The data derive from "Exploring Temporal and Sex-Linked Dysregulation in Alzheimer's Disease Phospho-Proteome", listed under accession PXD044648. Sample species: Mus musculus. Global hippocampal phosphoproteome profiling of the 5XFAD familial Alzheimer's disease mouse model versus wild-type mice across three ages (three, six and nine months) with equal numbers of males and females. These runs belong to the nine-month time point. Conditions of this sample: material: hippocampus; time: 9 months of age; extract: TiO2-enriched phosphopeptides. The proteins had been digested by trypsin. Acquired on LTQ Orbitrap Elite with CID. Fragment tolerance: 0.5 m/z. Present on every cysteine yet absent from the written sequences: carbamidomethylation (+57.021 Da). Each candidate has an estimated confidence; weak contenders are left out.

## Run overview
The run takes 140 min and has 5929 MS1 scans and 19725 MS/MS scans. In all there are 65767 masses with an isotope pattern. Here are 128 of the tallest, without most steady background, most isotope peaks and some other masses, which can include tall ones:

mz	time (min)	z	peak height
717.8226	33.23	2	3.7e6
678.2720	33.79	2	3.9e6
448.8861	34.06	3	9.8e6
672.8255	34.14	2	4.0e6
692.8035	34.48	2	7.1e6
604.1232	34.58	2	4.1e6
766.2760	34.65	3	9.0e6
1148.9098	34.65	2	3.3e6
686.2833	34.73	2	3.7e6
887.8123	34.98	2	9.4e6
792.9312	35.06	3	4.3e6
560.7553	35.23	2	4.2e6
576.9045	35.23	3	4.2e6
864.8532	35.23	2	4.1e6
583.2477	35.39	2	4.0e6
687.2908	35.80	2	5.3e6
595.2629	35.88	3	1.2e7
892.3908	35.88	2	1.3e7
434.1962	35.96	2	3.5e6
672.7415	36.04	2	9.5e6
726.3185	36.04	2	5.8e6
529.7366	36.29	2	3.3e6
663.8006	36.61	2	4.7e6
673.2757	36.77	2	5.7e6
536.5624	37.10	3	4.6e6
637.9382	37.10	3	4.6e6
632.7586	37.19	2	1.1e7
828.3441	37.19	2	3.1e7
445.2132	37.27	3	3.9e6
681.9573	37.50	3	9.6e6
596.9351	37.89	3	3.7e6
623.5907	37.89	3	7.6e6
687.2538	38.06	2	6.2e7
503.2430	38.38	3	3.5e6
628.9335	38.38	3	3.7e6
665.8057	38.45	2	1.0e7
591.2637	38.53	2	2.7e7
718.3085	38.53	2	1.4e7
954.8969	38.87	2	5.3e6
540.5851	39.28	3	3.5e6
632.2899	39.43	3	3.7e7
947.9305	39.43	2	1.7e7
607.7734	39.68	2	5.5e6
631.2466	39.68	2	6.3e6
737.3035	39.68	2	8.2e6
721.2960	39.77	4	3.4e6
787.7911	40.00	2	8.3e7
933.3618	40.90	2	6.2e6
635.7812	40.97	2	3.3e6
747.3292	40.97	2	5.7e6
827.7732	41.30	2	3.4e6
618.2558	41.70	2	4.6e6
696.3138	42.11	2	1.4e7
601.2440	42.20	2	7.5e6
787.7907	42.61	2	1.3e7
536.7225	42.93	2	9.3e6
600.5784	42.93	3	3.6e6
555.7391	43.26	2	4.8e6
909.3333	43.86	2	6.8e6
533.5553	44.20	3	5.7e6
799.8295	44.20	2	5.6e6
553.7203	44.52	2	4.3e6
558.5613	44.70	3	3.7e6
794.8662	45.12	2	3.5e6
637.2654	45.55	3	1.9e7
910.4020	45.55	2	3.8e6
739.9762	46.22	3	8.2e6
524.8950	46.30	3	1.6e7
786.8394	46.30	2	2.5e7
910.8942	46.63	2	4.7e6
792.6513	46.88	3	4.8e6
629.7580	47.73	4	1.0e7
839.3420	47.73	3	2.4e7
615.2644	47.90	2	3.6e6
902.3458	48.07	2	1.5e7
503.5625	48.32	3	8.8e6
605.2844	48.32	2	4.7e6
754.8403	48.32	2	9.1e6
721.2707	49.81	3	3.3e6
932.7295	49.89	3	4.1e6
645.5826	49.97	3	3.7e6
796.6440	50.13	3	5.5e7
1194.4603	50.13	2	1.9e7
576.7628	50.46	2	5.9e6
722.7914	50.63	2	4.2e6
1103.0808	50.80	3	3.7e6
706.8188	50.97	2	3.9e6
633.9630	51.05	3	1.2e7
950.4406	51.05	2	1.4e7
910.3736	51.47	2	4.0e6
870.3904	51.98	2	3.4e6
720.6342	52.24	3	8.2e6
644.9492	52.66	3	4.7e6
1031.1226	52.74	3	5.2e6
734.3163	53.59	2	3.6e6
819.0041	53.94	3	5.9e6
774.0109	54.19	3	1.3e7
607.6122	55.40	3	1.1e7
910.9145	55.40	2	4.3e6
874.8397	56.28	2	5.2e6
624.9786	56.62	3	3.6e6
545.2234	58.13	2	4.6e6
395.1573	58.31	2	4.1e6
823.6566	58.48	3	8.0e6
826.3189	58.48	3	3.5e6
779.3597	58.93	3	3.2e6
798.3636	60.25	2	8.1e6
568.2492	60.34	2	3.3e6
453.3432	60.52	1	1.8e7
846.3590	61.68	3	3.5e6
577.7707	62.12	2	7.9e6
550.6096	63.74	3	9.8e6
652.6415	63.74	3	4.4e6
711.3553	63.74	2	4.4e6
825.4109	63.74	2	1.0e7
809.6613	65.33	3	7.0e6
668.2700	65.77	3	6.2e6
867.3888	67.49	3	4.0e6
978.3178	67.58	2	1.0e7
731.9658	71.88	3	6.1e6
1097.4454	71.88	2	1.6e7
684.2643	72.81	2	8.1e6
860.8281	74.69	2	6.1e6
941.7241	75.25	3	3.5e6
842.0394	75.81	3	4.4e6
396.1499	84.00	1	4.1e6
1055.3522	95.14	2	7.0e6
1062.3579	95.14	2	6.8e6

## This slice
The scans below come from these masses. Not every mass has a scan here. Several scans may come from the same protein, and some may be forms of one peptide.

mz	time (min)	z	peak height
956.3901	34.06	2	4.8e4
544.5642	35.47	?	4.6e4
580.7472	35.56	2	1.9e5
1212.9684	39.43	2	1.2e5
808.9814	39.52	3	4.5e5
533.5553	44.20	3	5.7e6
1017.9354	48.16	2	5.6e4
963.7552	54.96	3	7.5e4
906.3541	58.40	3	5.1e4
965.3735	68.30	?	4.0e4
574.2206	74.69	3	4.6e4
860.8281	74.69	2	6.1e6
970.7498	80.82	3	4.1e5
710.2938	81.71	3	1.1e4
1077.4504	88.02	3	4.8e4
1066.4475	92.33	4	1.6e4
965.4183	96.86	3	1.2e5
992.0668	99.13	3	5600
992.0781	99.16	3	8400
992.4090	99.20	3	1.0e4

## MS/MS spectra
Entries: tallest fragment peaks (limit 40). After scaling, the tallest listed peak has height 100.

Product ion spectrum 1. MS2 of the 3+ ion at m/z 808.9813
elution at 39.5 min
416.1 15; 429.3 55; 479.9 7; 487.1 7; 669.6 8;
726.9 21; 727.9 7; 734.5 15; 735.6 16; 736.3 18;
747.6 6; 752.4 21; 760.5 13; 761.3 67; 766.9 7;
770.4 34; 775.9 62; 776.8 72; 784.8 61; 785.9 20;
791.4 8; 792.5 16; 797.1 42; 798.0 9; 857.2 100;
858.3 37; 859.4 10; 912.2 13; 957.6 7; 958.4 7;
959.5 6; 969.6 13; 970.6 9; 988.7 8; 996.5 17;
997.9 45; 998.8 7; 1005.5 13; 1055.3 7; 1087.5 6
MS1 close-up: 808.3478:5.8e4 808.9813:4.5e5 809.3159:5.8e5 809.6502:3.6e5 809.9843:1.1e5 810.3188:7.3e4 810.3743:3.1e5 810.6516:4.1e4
Annotated peaks:
| m/z | ion |
|---|---|
| 416.1 | y4 |
| 429.3 | y9²⁺ |
| 479.9 | y10²⁺ |
| 487.1 | y5 |
| 669.6 | b12²⁺ |
| 734.5 | b13²⁺ |
| 735.6 | b14-H3PO4²⁺ |
| 760.5 | y8 |
| 776.8 | parent-H3PO4³⁺ |
| 784.8 | b14²⁺ |
| 857.2 | y9 |
| 858.3 | y9 iso1 |
| 958.4 | y10 |
| 969.6 | y18²⁺ |
| 988.7 | y19-H2O²⁺ |
| 996.5 | b19-H2O²⁺ |
| 997.9 | y19²⁺ |
| 1005.5 | b19²⁺ |
| 1055.3 | y20²⁺ |
| 1087.5 | y11 |
Ranked matches:
#1 GEEDGPEERS[Phospho]GDETPGSEAPGDK (probable)

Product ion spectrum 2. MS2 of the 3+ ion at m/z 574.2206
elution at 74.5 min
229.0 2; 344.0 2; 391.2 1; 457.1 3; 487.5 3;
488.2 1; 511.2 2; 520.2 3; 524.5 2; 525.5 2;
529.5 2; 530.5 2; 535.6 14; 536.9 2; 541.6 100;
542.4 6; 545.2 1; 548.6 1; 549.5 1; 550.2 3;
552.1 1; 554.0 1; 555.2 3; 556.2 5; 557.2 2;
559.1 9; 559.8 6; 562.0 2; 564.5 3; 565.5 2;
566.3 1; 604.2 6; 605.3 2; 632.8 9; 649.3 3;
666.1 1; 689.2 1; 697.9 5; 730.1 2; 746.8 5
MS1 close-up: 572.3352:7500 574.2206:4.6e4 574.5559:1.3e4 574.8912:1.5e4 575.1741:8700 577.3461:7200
Annotated peaks:
| m/z | ion |
|---|---|
| 457.1 | b4 |
| 520.2 | y4 |
| 536.9 | b9²⁺ |
| 541.6 | parent-H3PO4³⁺ |
| 550.2 | y9-H2O²⁺ |
| 559.1 | y9²⁺ |
| 604.2 | b5 |
| 605.3 | b5 iso1 |
| 632.8 | y10²⁺ |
| 649.3 | y5 |
| 697.9 | y12-H3PO4²⁺ |
| 746.8 | y12²⁺ |
Ranked matches:
#1 DIDLFGS[Phospho]DEEEEDK (confident)

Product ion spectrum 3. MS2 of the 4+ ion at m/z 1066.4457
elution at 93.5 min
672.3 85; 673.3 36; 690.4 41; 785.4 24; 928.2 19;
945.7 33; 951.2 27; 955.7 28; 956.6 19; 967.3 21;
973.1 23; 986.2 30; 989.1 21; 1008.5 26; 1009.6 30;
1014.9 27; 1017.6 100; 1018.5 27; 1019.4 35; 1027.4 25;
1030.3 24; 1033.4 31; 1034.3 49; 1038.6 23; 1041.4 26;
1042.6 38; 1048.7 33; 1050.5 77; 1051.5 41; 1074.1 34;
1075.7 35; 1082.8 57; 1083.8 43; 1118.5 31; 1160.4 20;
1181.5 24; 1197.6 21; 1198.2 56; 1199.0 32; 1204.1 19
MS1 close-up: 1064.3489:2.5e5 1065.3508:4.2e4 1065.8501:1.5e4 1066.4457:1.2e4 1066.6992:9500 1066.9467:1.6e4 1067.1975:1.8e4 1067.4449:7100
Annotated peaks: nothing assigned
Ranked matches: none found

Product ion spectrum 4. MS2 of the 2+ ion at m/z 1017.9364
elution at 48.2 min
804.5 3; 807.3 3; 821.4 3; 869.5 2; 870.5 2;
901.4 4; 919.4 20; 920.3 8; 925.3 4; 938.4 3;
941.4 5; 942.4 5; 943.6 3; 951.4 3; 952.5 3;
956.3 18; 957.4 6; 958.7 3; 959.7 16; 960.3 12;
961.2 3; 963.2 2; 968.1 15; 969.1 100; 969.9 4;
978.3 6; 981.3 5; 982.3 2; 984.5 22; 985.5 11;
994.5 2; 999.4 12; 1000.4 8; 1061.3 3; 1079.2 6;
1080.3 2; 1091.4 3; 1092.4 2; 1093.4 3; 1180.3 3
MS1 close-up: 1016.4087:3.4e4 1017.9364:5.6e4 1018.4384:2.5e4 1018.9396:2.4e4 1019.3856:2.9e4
Annotated peaks: nothing assigned
Ranked matches: no peptide assigned

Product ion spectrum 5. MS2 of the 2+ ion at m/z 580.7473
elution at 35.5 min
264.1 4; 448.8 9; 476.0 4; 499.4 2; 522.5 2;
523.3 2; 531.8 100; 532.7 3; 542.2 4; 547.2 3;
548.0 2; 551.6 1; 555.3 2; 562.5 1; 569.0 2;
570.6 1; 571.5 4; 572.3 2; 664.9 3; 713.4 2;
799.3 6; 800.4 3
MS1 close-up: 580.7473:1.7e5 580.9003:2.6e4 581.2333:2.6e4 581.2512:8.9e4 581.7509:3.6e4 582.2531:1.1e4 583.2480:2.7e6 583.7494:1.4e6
Annotated peaks:
| m/z | ion |
|---|---|
| 264.1 | b3-H3PO4 |
| 448.8 | y8²⁺ |
| 531.8 | parent-H3PO4²⁺ |
| 799.3 | y7 |
| 800.4 | y7 iso1 |
Ranked matches:
#1 S[Phospho]PPPPEEEAK (probable)

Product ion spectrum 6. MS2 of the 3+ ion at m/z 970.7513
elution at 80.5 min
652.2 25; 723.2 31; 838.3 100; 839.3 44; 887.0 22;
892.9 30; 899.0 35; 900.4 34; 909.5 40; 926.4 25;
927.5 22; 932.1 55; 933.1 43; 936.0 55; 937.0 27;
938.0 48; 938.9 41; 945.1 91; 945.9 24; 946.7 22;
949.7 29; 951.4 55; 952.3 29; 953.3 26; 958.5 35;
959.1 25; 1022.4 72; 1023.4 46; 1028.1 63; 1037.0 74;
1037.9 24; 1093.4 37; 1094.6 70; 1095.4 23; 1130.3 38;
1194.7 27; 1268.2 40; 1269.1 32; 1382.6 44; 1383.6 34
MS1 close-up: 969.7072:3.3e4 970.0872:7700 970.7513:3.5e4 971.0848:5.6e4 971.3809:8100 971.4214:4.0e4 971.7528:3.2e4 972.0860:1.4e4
Annotated peaks:
| m/z | ion |
|---|---|
| 652.2 | y5 |
| 723.2 | y6 |
| 838.3 | y7 |
| 839.3 | y7 iso1 |
| 909.5 | b17²⁺ |
| 938.0 | parent-H3PO4³⁺ |
| 945.1 | b18²⁺ |
| 951.4 | y8 |
| 952.3 | y8 iso1 |
| 1022.4 | y9 |
| 1023.4 | y9 iso1 |
| 1037.0 | b20²⁺ |
| 1093.4 | y10 |
| 1094.6 | b21²⁺ |
| 1130.3 | b22²⁺ or b11-H2O |
| 1194.7 | b23²⁺ |
| 1268.2 | b24²⁺ |
| 1382.6 | b26²⁺ |
Ranked matches:
#1 SEPSS[Phospho]PDHGSSAIEQDLAALDAEM[Oxidation]TQK (possible)
#2 SEPS[Phospho]SPDHGSSAIEQDLAALDAEM[Oxidation]TQK (unlikely)
#3 S[Phospho]EPSSPDHGSSAIEQDLAALDAEM[Oxidation]TQK (unlikely)

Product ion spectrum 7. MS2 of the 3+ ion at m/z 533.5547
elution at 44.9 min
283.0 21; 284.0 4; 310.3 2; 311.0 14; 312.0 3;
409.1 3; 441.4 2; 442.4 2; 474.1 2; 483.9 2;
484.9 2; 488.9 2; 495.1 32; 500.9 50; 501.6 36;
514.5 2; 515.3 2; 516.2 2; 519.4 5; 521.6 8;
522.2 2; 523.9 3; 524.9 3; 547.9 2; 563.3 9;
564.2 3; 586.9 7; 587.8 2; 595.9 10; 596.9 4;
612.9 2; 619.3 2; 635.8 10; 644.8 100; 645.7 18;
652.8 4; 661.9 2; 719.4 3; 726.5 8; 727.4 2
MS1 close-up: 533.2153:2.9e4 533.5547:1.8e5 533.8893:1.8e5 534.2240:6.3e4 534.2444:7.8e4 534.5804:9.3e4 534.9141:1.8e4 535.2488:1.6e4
Annotated peaks:
| m/z | ion |
|---|---|
| 283.0 | a2 |
| 311.0 | b2 |
| 500.9 | parent-H3PO4³⁺ |
| 563.3 | y11²⁺ or b10-H2O²⁺ |
| 595.9 | y12-H3PO4²⁺ |
| 635.8 | y12-H2O²⁺ |
| 644.8 | y12²⁺ |
| 726.5 | y13²⁺ |
Ranked matches:
#1 FYYSSGSSS[Phospho]PTHAK (unlikely)
#2 FYYSS[Phospho]GSSSPTHAK (unlikely)
#3 FYYS[Phospho]SGSSSPTHAK (unlikely)
#4 FYYSSGS[Phospho]SSPTHAK (unlikely)

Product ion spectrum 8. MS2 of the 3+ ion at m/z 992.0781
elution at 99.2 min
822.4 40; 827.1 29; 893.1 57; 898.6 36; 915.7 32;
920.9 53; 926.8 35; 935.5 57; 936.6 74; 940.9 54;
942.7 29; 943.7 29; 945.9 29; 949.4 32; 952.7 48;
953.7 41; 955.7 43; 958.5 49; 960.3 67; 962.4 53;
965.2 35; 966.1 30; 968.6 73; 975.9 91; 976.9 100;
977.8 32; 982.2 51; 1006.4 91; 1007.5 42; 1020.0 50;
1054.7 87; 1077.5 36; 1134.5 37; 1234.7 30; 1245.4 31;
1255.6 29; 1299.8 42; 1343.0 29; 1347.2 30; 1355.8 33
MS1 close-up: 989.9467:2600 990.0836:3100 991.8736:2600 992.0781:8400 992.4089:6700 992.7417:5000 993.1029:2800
Annotated peaks:
| m/z | ion |
|---|---|
| 822.4 | y7 |
| 893.1 | b16²⁺ |
| 935.5 | y8 |
| 949.4 | b17²⁺ |
| 1006.4 | y9 |
| 1007.5 | y9 iso1 |
| 1077.5 | y10 |
| 1134.5 | b21²⁺ |
| 1234.7 | b23²⁺ |
Ranked matches:
#1 SEPS[Phospho]S[Phospho]PDHGSSAIEQDLAALDAEMTQK (unlikely)
#2 S[Phospho]EPSS[Phospho]PDHGSSAIEQDLAALDAEMTQK (unlikely)
#3 SEPSS[Phospho]PDHGS[Phospho]SAIEQDLAALDAEMTQK (unlikely)
#4 SEPSS[Phospho]PDHGSS[Phospho]AIEQDLAALDAEMTQK (unlikely)

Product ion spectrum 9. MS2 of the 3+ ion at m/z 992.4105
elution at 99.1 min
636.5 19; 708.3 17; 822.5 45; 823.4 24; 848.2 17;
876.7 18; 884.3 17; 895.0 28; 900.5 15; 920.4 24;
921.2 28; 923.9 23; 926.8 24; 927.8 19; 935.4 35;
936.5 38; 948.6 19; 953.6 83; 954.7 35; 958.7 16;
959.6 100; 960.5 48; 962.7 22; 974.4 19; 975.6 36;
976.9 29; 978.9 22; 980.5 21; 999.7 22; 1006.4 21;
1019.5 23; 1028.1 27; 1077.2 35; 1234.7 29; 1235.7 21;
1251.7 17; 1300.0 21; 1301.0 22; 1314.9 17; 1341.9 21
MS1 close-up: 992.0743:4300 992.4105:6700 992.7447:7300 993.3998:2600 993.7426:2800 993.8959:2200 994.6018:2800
Annotated peaks:
| m/z | ion |
|---|---|
| 636.5 | y5 |
| 822.5 | y7 |
| 823.4 | y7 iso1 |
| 900.5 | b17-H3PO4²⁺ |
| 935.4 | y8 |
| 959.6 | parent-H3PO4³⁺ |
| 974.4 | b9 |
| 980.5 | y19-H3PO4²⁺ |
| 1006.4 | y9 |
| 1028.1 | b20-H3PO4²⁺ |
| 1077.2 | b20²⁺ or y10 |
| 1234.7 | b23²⁺ |
| 1300.0 | b24²⁺ |
Ranked matches:
#1 SEPSS[Phospho]PDHGSS[Phospho]AIEQDLAALDAEMTQK selected as M+1 (unlikely)
#2 SEPSS[Phospho]PDHGS[Phospho]SAIEQDLAALDAEMTQK selected as M+1 (unlikely)
#3 S[Phospho]EPSS[Phospho]PDHGSSAIEQDLAALDAEMTQK selected as M+1 (unlikely)
#4 SEPS[Phospho]S[Phospho]PDHGSSAIEQDLAALDAEMTQK selected as M+1 (unlikely)

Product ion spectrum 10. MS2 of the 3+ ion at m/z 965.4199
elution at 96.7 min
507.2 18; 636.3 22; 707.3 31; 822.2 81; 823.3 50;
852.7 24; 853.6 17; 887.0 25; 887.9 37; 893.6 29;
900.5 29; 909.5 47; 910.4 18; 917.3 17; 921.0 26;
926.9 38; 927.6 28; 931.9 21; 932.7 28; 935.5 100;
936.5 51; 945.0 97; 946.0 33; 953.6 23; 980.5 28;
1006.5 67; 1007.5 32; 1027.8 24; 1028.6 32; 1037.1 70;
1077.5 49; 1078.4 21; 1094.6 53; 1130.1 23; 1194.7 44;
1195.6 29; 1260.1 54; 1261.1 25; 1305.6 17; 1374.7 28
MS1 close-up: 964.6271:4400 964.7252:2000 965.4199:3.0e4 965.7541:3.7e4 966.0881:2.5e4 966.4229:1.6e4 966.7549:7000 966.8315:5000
Annotated peaks:
| m/z | ion |
|---|---|
| 507.2 | y4 |
| 636.3 | y5 |
| 707.3 | y6 |
| 822.2 | y7 |
| 823.3 | y7 iso1 |
| 852.7 | b16²⁺ |
| 893.6 | y25³⁺ |
| 900.5 | b17-H2O²⁺ |
| 909.5 | b17²⁺ |
| 917.3 | b8 |
| 931.9 | b19-H3PO4²⁺ |
| 932.7 | parent-H3PO4³⁺ |
| 935.5 | y8 |
| 936.5 | y8 iso1 |
| 945.0 | b18²⁺ |
| 980.5 | b19²⁺ or y19-H2O²⁺ |
| 1006.5 | y9 |
| 1007.5 | y9 iso1 |
| 1037.1 | b20²⁺ |
| 1077.5 | y10 |
| 1078.4 | y10 iso1 |
| 1094.6 | b21²⁺ |
| 1130.1 | b22²⁺ |
| 1194.7 | b23²⁺ |
| 1260.1 | b24²⁺ |
| 1305.6 | y12 |
| 1374.7 | b26²⁺ |
Ranked matches:
#1 SEPSS[Phospho]PDHGSSAIEQDLAALDAEMTQK (possible)
#2 SEPS[Phospho]SPDHGSSAIEQDLAALDAEMTQK (unlikely)
#3 S[Phospho]EPSSPDHGSSAIEQDLAALDAEMTQK (unlikely)

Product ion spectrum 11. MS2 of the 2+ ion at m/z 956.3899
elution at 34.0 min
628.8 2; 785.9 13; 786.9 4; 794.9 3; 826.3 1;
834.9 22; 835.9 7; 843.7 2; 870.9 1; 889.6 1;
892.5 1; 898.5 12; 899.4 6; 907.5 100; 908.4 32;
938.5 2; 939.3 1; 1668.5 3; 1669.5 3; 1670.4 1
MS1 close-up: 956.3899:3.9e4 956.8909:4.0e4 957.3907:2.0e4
Annotated peaks:
| m/z | ion |
|---|---|
| 628.8 | y10-H3PO4²⁺ |
| 785.9 | b14-H3PO4²⁺ |
| 907.5 | parent-H3PO4²⁺ |
| 1668.5 | b14 |
| 1669.5 | b14 iso1 |
Ranked matches:
#1 GNSPSDES[Phospho]EERERDPK (unlikely)
#2 GNS[Phospho]PSDESEERERDPK (unlikely)
#3 GNSPS[Phospho]DESEERERDPK (unlikely)

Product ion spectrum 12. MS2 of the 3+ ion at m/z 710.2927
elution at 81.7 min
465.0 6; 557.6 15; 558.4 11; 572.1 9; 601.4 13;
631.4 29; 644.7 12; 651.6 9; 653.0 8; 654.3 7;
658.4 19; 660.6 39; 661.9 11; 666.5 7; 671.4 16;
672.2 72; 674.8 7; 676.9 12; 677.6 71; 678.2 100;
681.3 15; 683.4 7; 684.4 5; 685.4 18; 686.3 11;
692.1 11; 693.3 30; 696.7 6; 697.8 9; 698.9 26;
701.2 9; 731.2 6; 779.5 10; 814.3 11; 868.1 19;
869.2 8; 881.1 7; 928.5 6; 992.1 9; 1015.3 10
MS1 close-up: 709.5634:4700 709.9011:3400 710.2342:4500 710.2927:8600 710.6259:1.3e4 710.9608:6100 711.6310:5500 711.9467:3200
Annotated peaks:
| m/z | ion |
|---|---|
| 465.0 | b9²⁺ |
| 572.1 | y4 |
| 601.4 | y8²⁺ |
| 631.4 | b11²⁺ |
| 658.4 | y9²⁺ |
| 677.6 | parent-H3PO4³⁺ |
| 701.2 | y5 |
| 779.5 | b13²⁺ |
| 814.3 | b8 |
| 868.1 | y6 |
| 869.2 | y6 iso1 |
| 928.5 | b9 |
| 992.1 | b16²⁺ |
| 1015.3 | y7 |
Ranked matches:
#1 RSLAESGLNWFS[Phospho]ES[Phospho]EEK (confident)

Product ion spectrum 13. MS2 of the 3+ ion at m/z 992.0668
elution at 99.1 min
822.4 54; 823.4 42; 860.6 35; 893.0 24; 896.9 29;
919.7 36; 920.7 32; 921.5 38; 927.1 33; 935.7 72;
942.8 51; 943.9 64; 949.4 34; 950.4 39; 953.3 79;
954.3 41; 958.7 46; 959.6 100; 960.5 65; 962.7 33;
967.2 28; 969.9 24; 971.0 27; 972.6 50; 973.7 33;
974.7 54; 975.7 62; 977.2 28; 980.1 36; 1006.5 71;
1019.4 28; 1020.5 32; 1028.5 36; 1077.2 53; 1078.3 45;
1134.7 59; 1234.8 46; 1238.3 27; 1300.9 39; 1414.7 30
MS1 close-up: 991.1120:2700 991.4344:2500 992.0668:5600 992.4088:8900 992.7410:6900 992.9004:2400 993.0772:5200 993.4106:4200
Annotated peaks:
| m/z | ion |
|---|---|
| 822.4 | y7 |
| 893.0 | b16²⁺ |
| 935.7 | y8 or b18-H3PO4²⁺ |
| 949.4 | b17²⁺ |
| 959.6 | parent-H3PO4³⁺ |
| 1006.5 | y9 |
| 1020.5 | b19²⁺ |
| 1077.2 | b20²⁺ |
| 1134.7 | b21²⁺ |
| 1234.8 | b23²⁺ |
| 1414.7 | b26²⁺ |
Ranked matches:
#1 SEPSS[Phospho]PDHGSS[Phospho]AIEQDLAALDAEMTQK (unlikely)
#2 SEPSS[Phospho]PDHGS[Phospho]SAIEQDLAALDAEMTQK (unlikely)
#3 SEPS[Phospho]S[Phospho]PDHGSSAIEQDLAALDAEMTQK (unlikely)
#4 S[Phospho]EPSS[Phospho]PDHGSSAIEQDLAALDAEMTQK (unlikely)

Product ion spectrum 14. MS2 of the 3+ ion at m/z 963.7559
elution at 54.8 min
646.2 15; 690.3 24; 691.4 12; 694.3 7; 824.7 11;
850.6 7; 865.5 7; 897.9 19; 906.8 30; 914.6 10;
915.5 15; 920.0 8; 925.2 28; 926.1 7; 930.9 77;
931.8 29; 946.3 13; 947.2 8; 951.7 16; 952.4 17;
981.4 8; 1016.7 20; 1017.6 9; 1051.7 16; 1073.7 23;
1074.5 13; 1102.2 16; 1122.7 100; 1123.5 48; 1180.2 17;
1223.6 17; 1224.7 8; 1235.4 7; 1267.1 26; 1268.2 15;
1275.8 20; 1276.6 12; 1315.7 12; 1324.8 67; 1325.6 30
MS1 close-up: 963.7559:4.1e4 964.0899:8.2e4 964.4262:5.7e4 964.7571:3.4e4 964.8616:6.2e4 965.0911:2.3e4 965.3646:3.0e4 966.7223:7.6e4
Annotated peaks:
| m/z | ion |
|---|---|
| 646.2 | b6 |
| 690.3 | y6 |
| 691.4 | y6 iso1 |
| 897.9 | y16²⁺ |
| 930.9 | parent-H3PO4³⁺ |
| 951.7 | b18-H3PO4²⁺ |
| 1016.7 | y18²⁺ |
| 1051.7 | b20-H3PO4²⁺ |
| 1073.7 | y20-H3PO4²⁺ or y19²⁺ |
| 1122.7 | y20²⁺ |
| 1180.2 | y21²⁺ |
| 1223.6 | y22²⁺ |
| 1267.1 | y23²⁺ |
| 1275.8 | y24-H3PO4²⁺ |
| 1315.7 | y24-H2O²⁺ |
| 1324.8 | y24²⁺ |
Ranked matches:
#1 LQDSSDPDT[Phospho]GSEEEVSSRLSPPHSPR (possible)
#2 LQDSSDPDTGSEEEVSSRLS[Phospho]PPHSPR (unlikely)

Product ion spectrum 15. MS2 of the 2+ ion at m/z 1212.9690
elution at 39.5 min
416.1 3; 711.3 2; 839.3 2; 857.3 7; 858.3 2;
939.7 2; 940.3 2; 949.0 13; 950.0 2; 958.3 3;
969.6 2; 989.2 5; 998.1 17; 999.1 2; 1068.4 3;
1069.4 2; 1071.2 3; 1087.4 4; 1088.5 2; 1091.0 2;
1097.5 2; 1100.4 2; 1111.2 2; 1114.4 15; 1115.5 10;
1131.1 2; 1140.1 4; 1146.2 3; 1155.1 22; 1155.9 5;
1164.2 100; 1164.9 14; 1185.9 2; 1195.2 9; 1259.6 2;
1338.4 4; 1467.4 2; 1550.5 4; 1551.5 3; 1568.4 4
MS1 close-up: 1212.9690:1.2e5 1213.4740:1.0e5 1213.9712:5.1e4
Same neutral mass as scan 1, at another charge and at about the same time. The peaks in common include scan 1's y4, y9, y10, y11 and y19²⁺.
Annotated peaks:
| m/z | ion |
|---|---|
| 416.1 | y4 |
| 839.3 | y9-H2O |
| 857.3 | y9 |
| 858.3 | y9 iso1 |
| 940.3 | y10-H2O |
| 949.0 | y19-H3PO4²⁺ |
| 958.3 | y10 |
| 998.1 | y19²⁺ |
| 1068.4 | b10-H3PO4 |
| 1087.4 | y11 |
| 1088.5 | y11 iso1 |
| 1091.0 | b22-H3PO4²⁺ |
| 1164.2 | parent-H3PO4²⁺ |
| 1259.6 | y13 |
| 1338.4 | b12 |
| 1467.4 | b13 |
| 1550.5 | b14-H2O |
| 1568.4 | b14 |
Ranked matches:
#1 GEEDGPEERS[Phospho]GDETPGSEAPGDK (probable)

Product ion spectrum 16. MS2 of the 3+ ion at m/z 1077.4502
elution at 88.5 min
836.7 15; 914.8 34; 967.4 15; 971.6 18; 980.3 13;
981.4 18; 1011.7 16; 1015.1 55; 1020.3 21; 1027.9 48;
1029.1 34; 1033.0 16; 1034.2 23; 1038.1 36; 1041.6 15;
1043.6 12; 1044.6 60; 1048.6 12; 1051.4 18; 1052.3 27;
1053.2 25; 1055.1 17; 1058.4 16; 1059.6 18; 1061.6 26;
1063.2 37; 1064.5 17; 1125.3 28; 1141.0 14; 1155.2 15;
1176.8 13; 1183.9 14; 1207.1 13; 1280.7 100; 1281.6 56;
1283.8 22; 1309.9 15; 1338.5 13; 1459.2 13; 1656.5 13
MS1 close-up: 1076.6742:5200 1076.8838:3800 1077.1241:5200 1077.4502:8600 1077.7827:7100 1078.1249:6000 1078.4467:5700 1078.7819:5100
Annotated peaks:
| m/z | ion |
|---|---|
| 1034.2 | y28³⁺ |
| 1044.6 | parent-H3PO4³⁺ |
Ranked matches:
#1 EAQELGS[Phospho]PEDRLQDSSDPDTGSEEEVSSR selected as M+1 (unlikely)
#2 EAQELGSPEDRLQDSSDPDTGSEEEVS[Phospho]SR selected as M+1 (unlikely)
#3 EAQELGSPEDRLQDSSDPDTGSEEEVSS[Phospho]R selected as M+1 (unlikely)
#4 EAQELGSPEDRLQDSSDPDTGS[Phospho]EEEVSSR selected as M+1 (unlikely)

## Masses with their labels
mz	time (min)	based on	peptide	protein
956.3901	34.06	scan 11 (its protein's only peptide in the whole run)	GNSPSDES[Phospho]EERERDPK (only a guess)	Astn1, if the peptide is right (rests on one peptide)
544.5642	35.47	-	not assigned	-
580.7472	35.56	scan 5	S[Phospho]PPPPEEEAK	Hnrnpul2
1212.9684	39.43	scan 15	GEEDGPEERS[Phospho]GDETPGSEAPGDK	Hnrnpul2
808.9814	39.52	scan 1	GEEDGPEERS[Phospho]GDETPGSEAPGDK	Hnrnpul2
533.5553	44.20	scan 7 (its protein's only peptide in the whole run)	FYYSSGSSS[Phospho]PTHAK (only a guess)	Cldn11, if the peptide is right (rests on one peptide)
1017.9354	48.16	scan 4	not assigned	-
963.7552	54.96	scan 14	LQDSSDPDT[Phospho]GSEEEVSSRLSPPHSPR (only a guess)	Arhgef2, if the peptide is right
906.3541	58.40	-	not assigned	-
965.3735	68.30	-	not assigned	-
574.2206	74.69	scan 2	DIDLFGS[Phospho]DEEEEDK	Eef1d
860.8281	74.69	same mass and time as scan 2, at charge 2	DIDLFGS[Phospho]DEEEEDK	Eef1d
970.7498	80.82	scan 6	SEPSS[Phospho]PDHGSSAIEQDLAALDAEM[Oxidation]TQK (site uncertain)	Plcb1
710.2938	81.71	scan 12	RSLAESGLNWFS[Phospho]ES[Phospho]EEK	Nav1
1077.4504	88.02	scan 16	EAQELGS[Phospho]PEDRLQDSSDPDTGSEEEVSSR selected as M+1 (only a guess)	Arhgef2, if the peptide is right
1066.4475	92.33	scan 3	not assigned	-
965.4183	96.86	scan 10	SEPSS[Phospho]PDHGSSAIEQDLAALDAEMTQK (site uncertain)	Plcb1
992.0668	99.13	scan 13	SEPSS[Phospho]PDHGSS[Phospho]AIEQDLAALDAEMTQK (only a guess)	Plcb1, if the peptide is right
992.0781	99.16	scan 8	SEPS[Phospho]S[Phospho]PDHGSSAIEQDLAALDAEMTQK (only a guess)	Plcb1, if the peptide is right
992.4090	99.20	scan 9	SEPSS[Phospho]PDHGSS[Phospho]AIEQDLAALDAEMTQK selected as M+1 (only a guess)	Plcb1, if the peptide is right

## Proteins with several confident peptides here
- Scans 1, 5 and 15: 2 peptides of Heterogeneous nuclear ribonucleoprotein U-like protein 2 (Hnrnpul2, Q00PI9). These scans cover residues 150-172 and 226-235 of its 745 residues.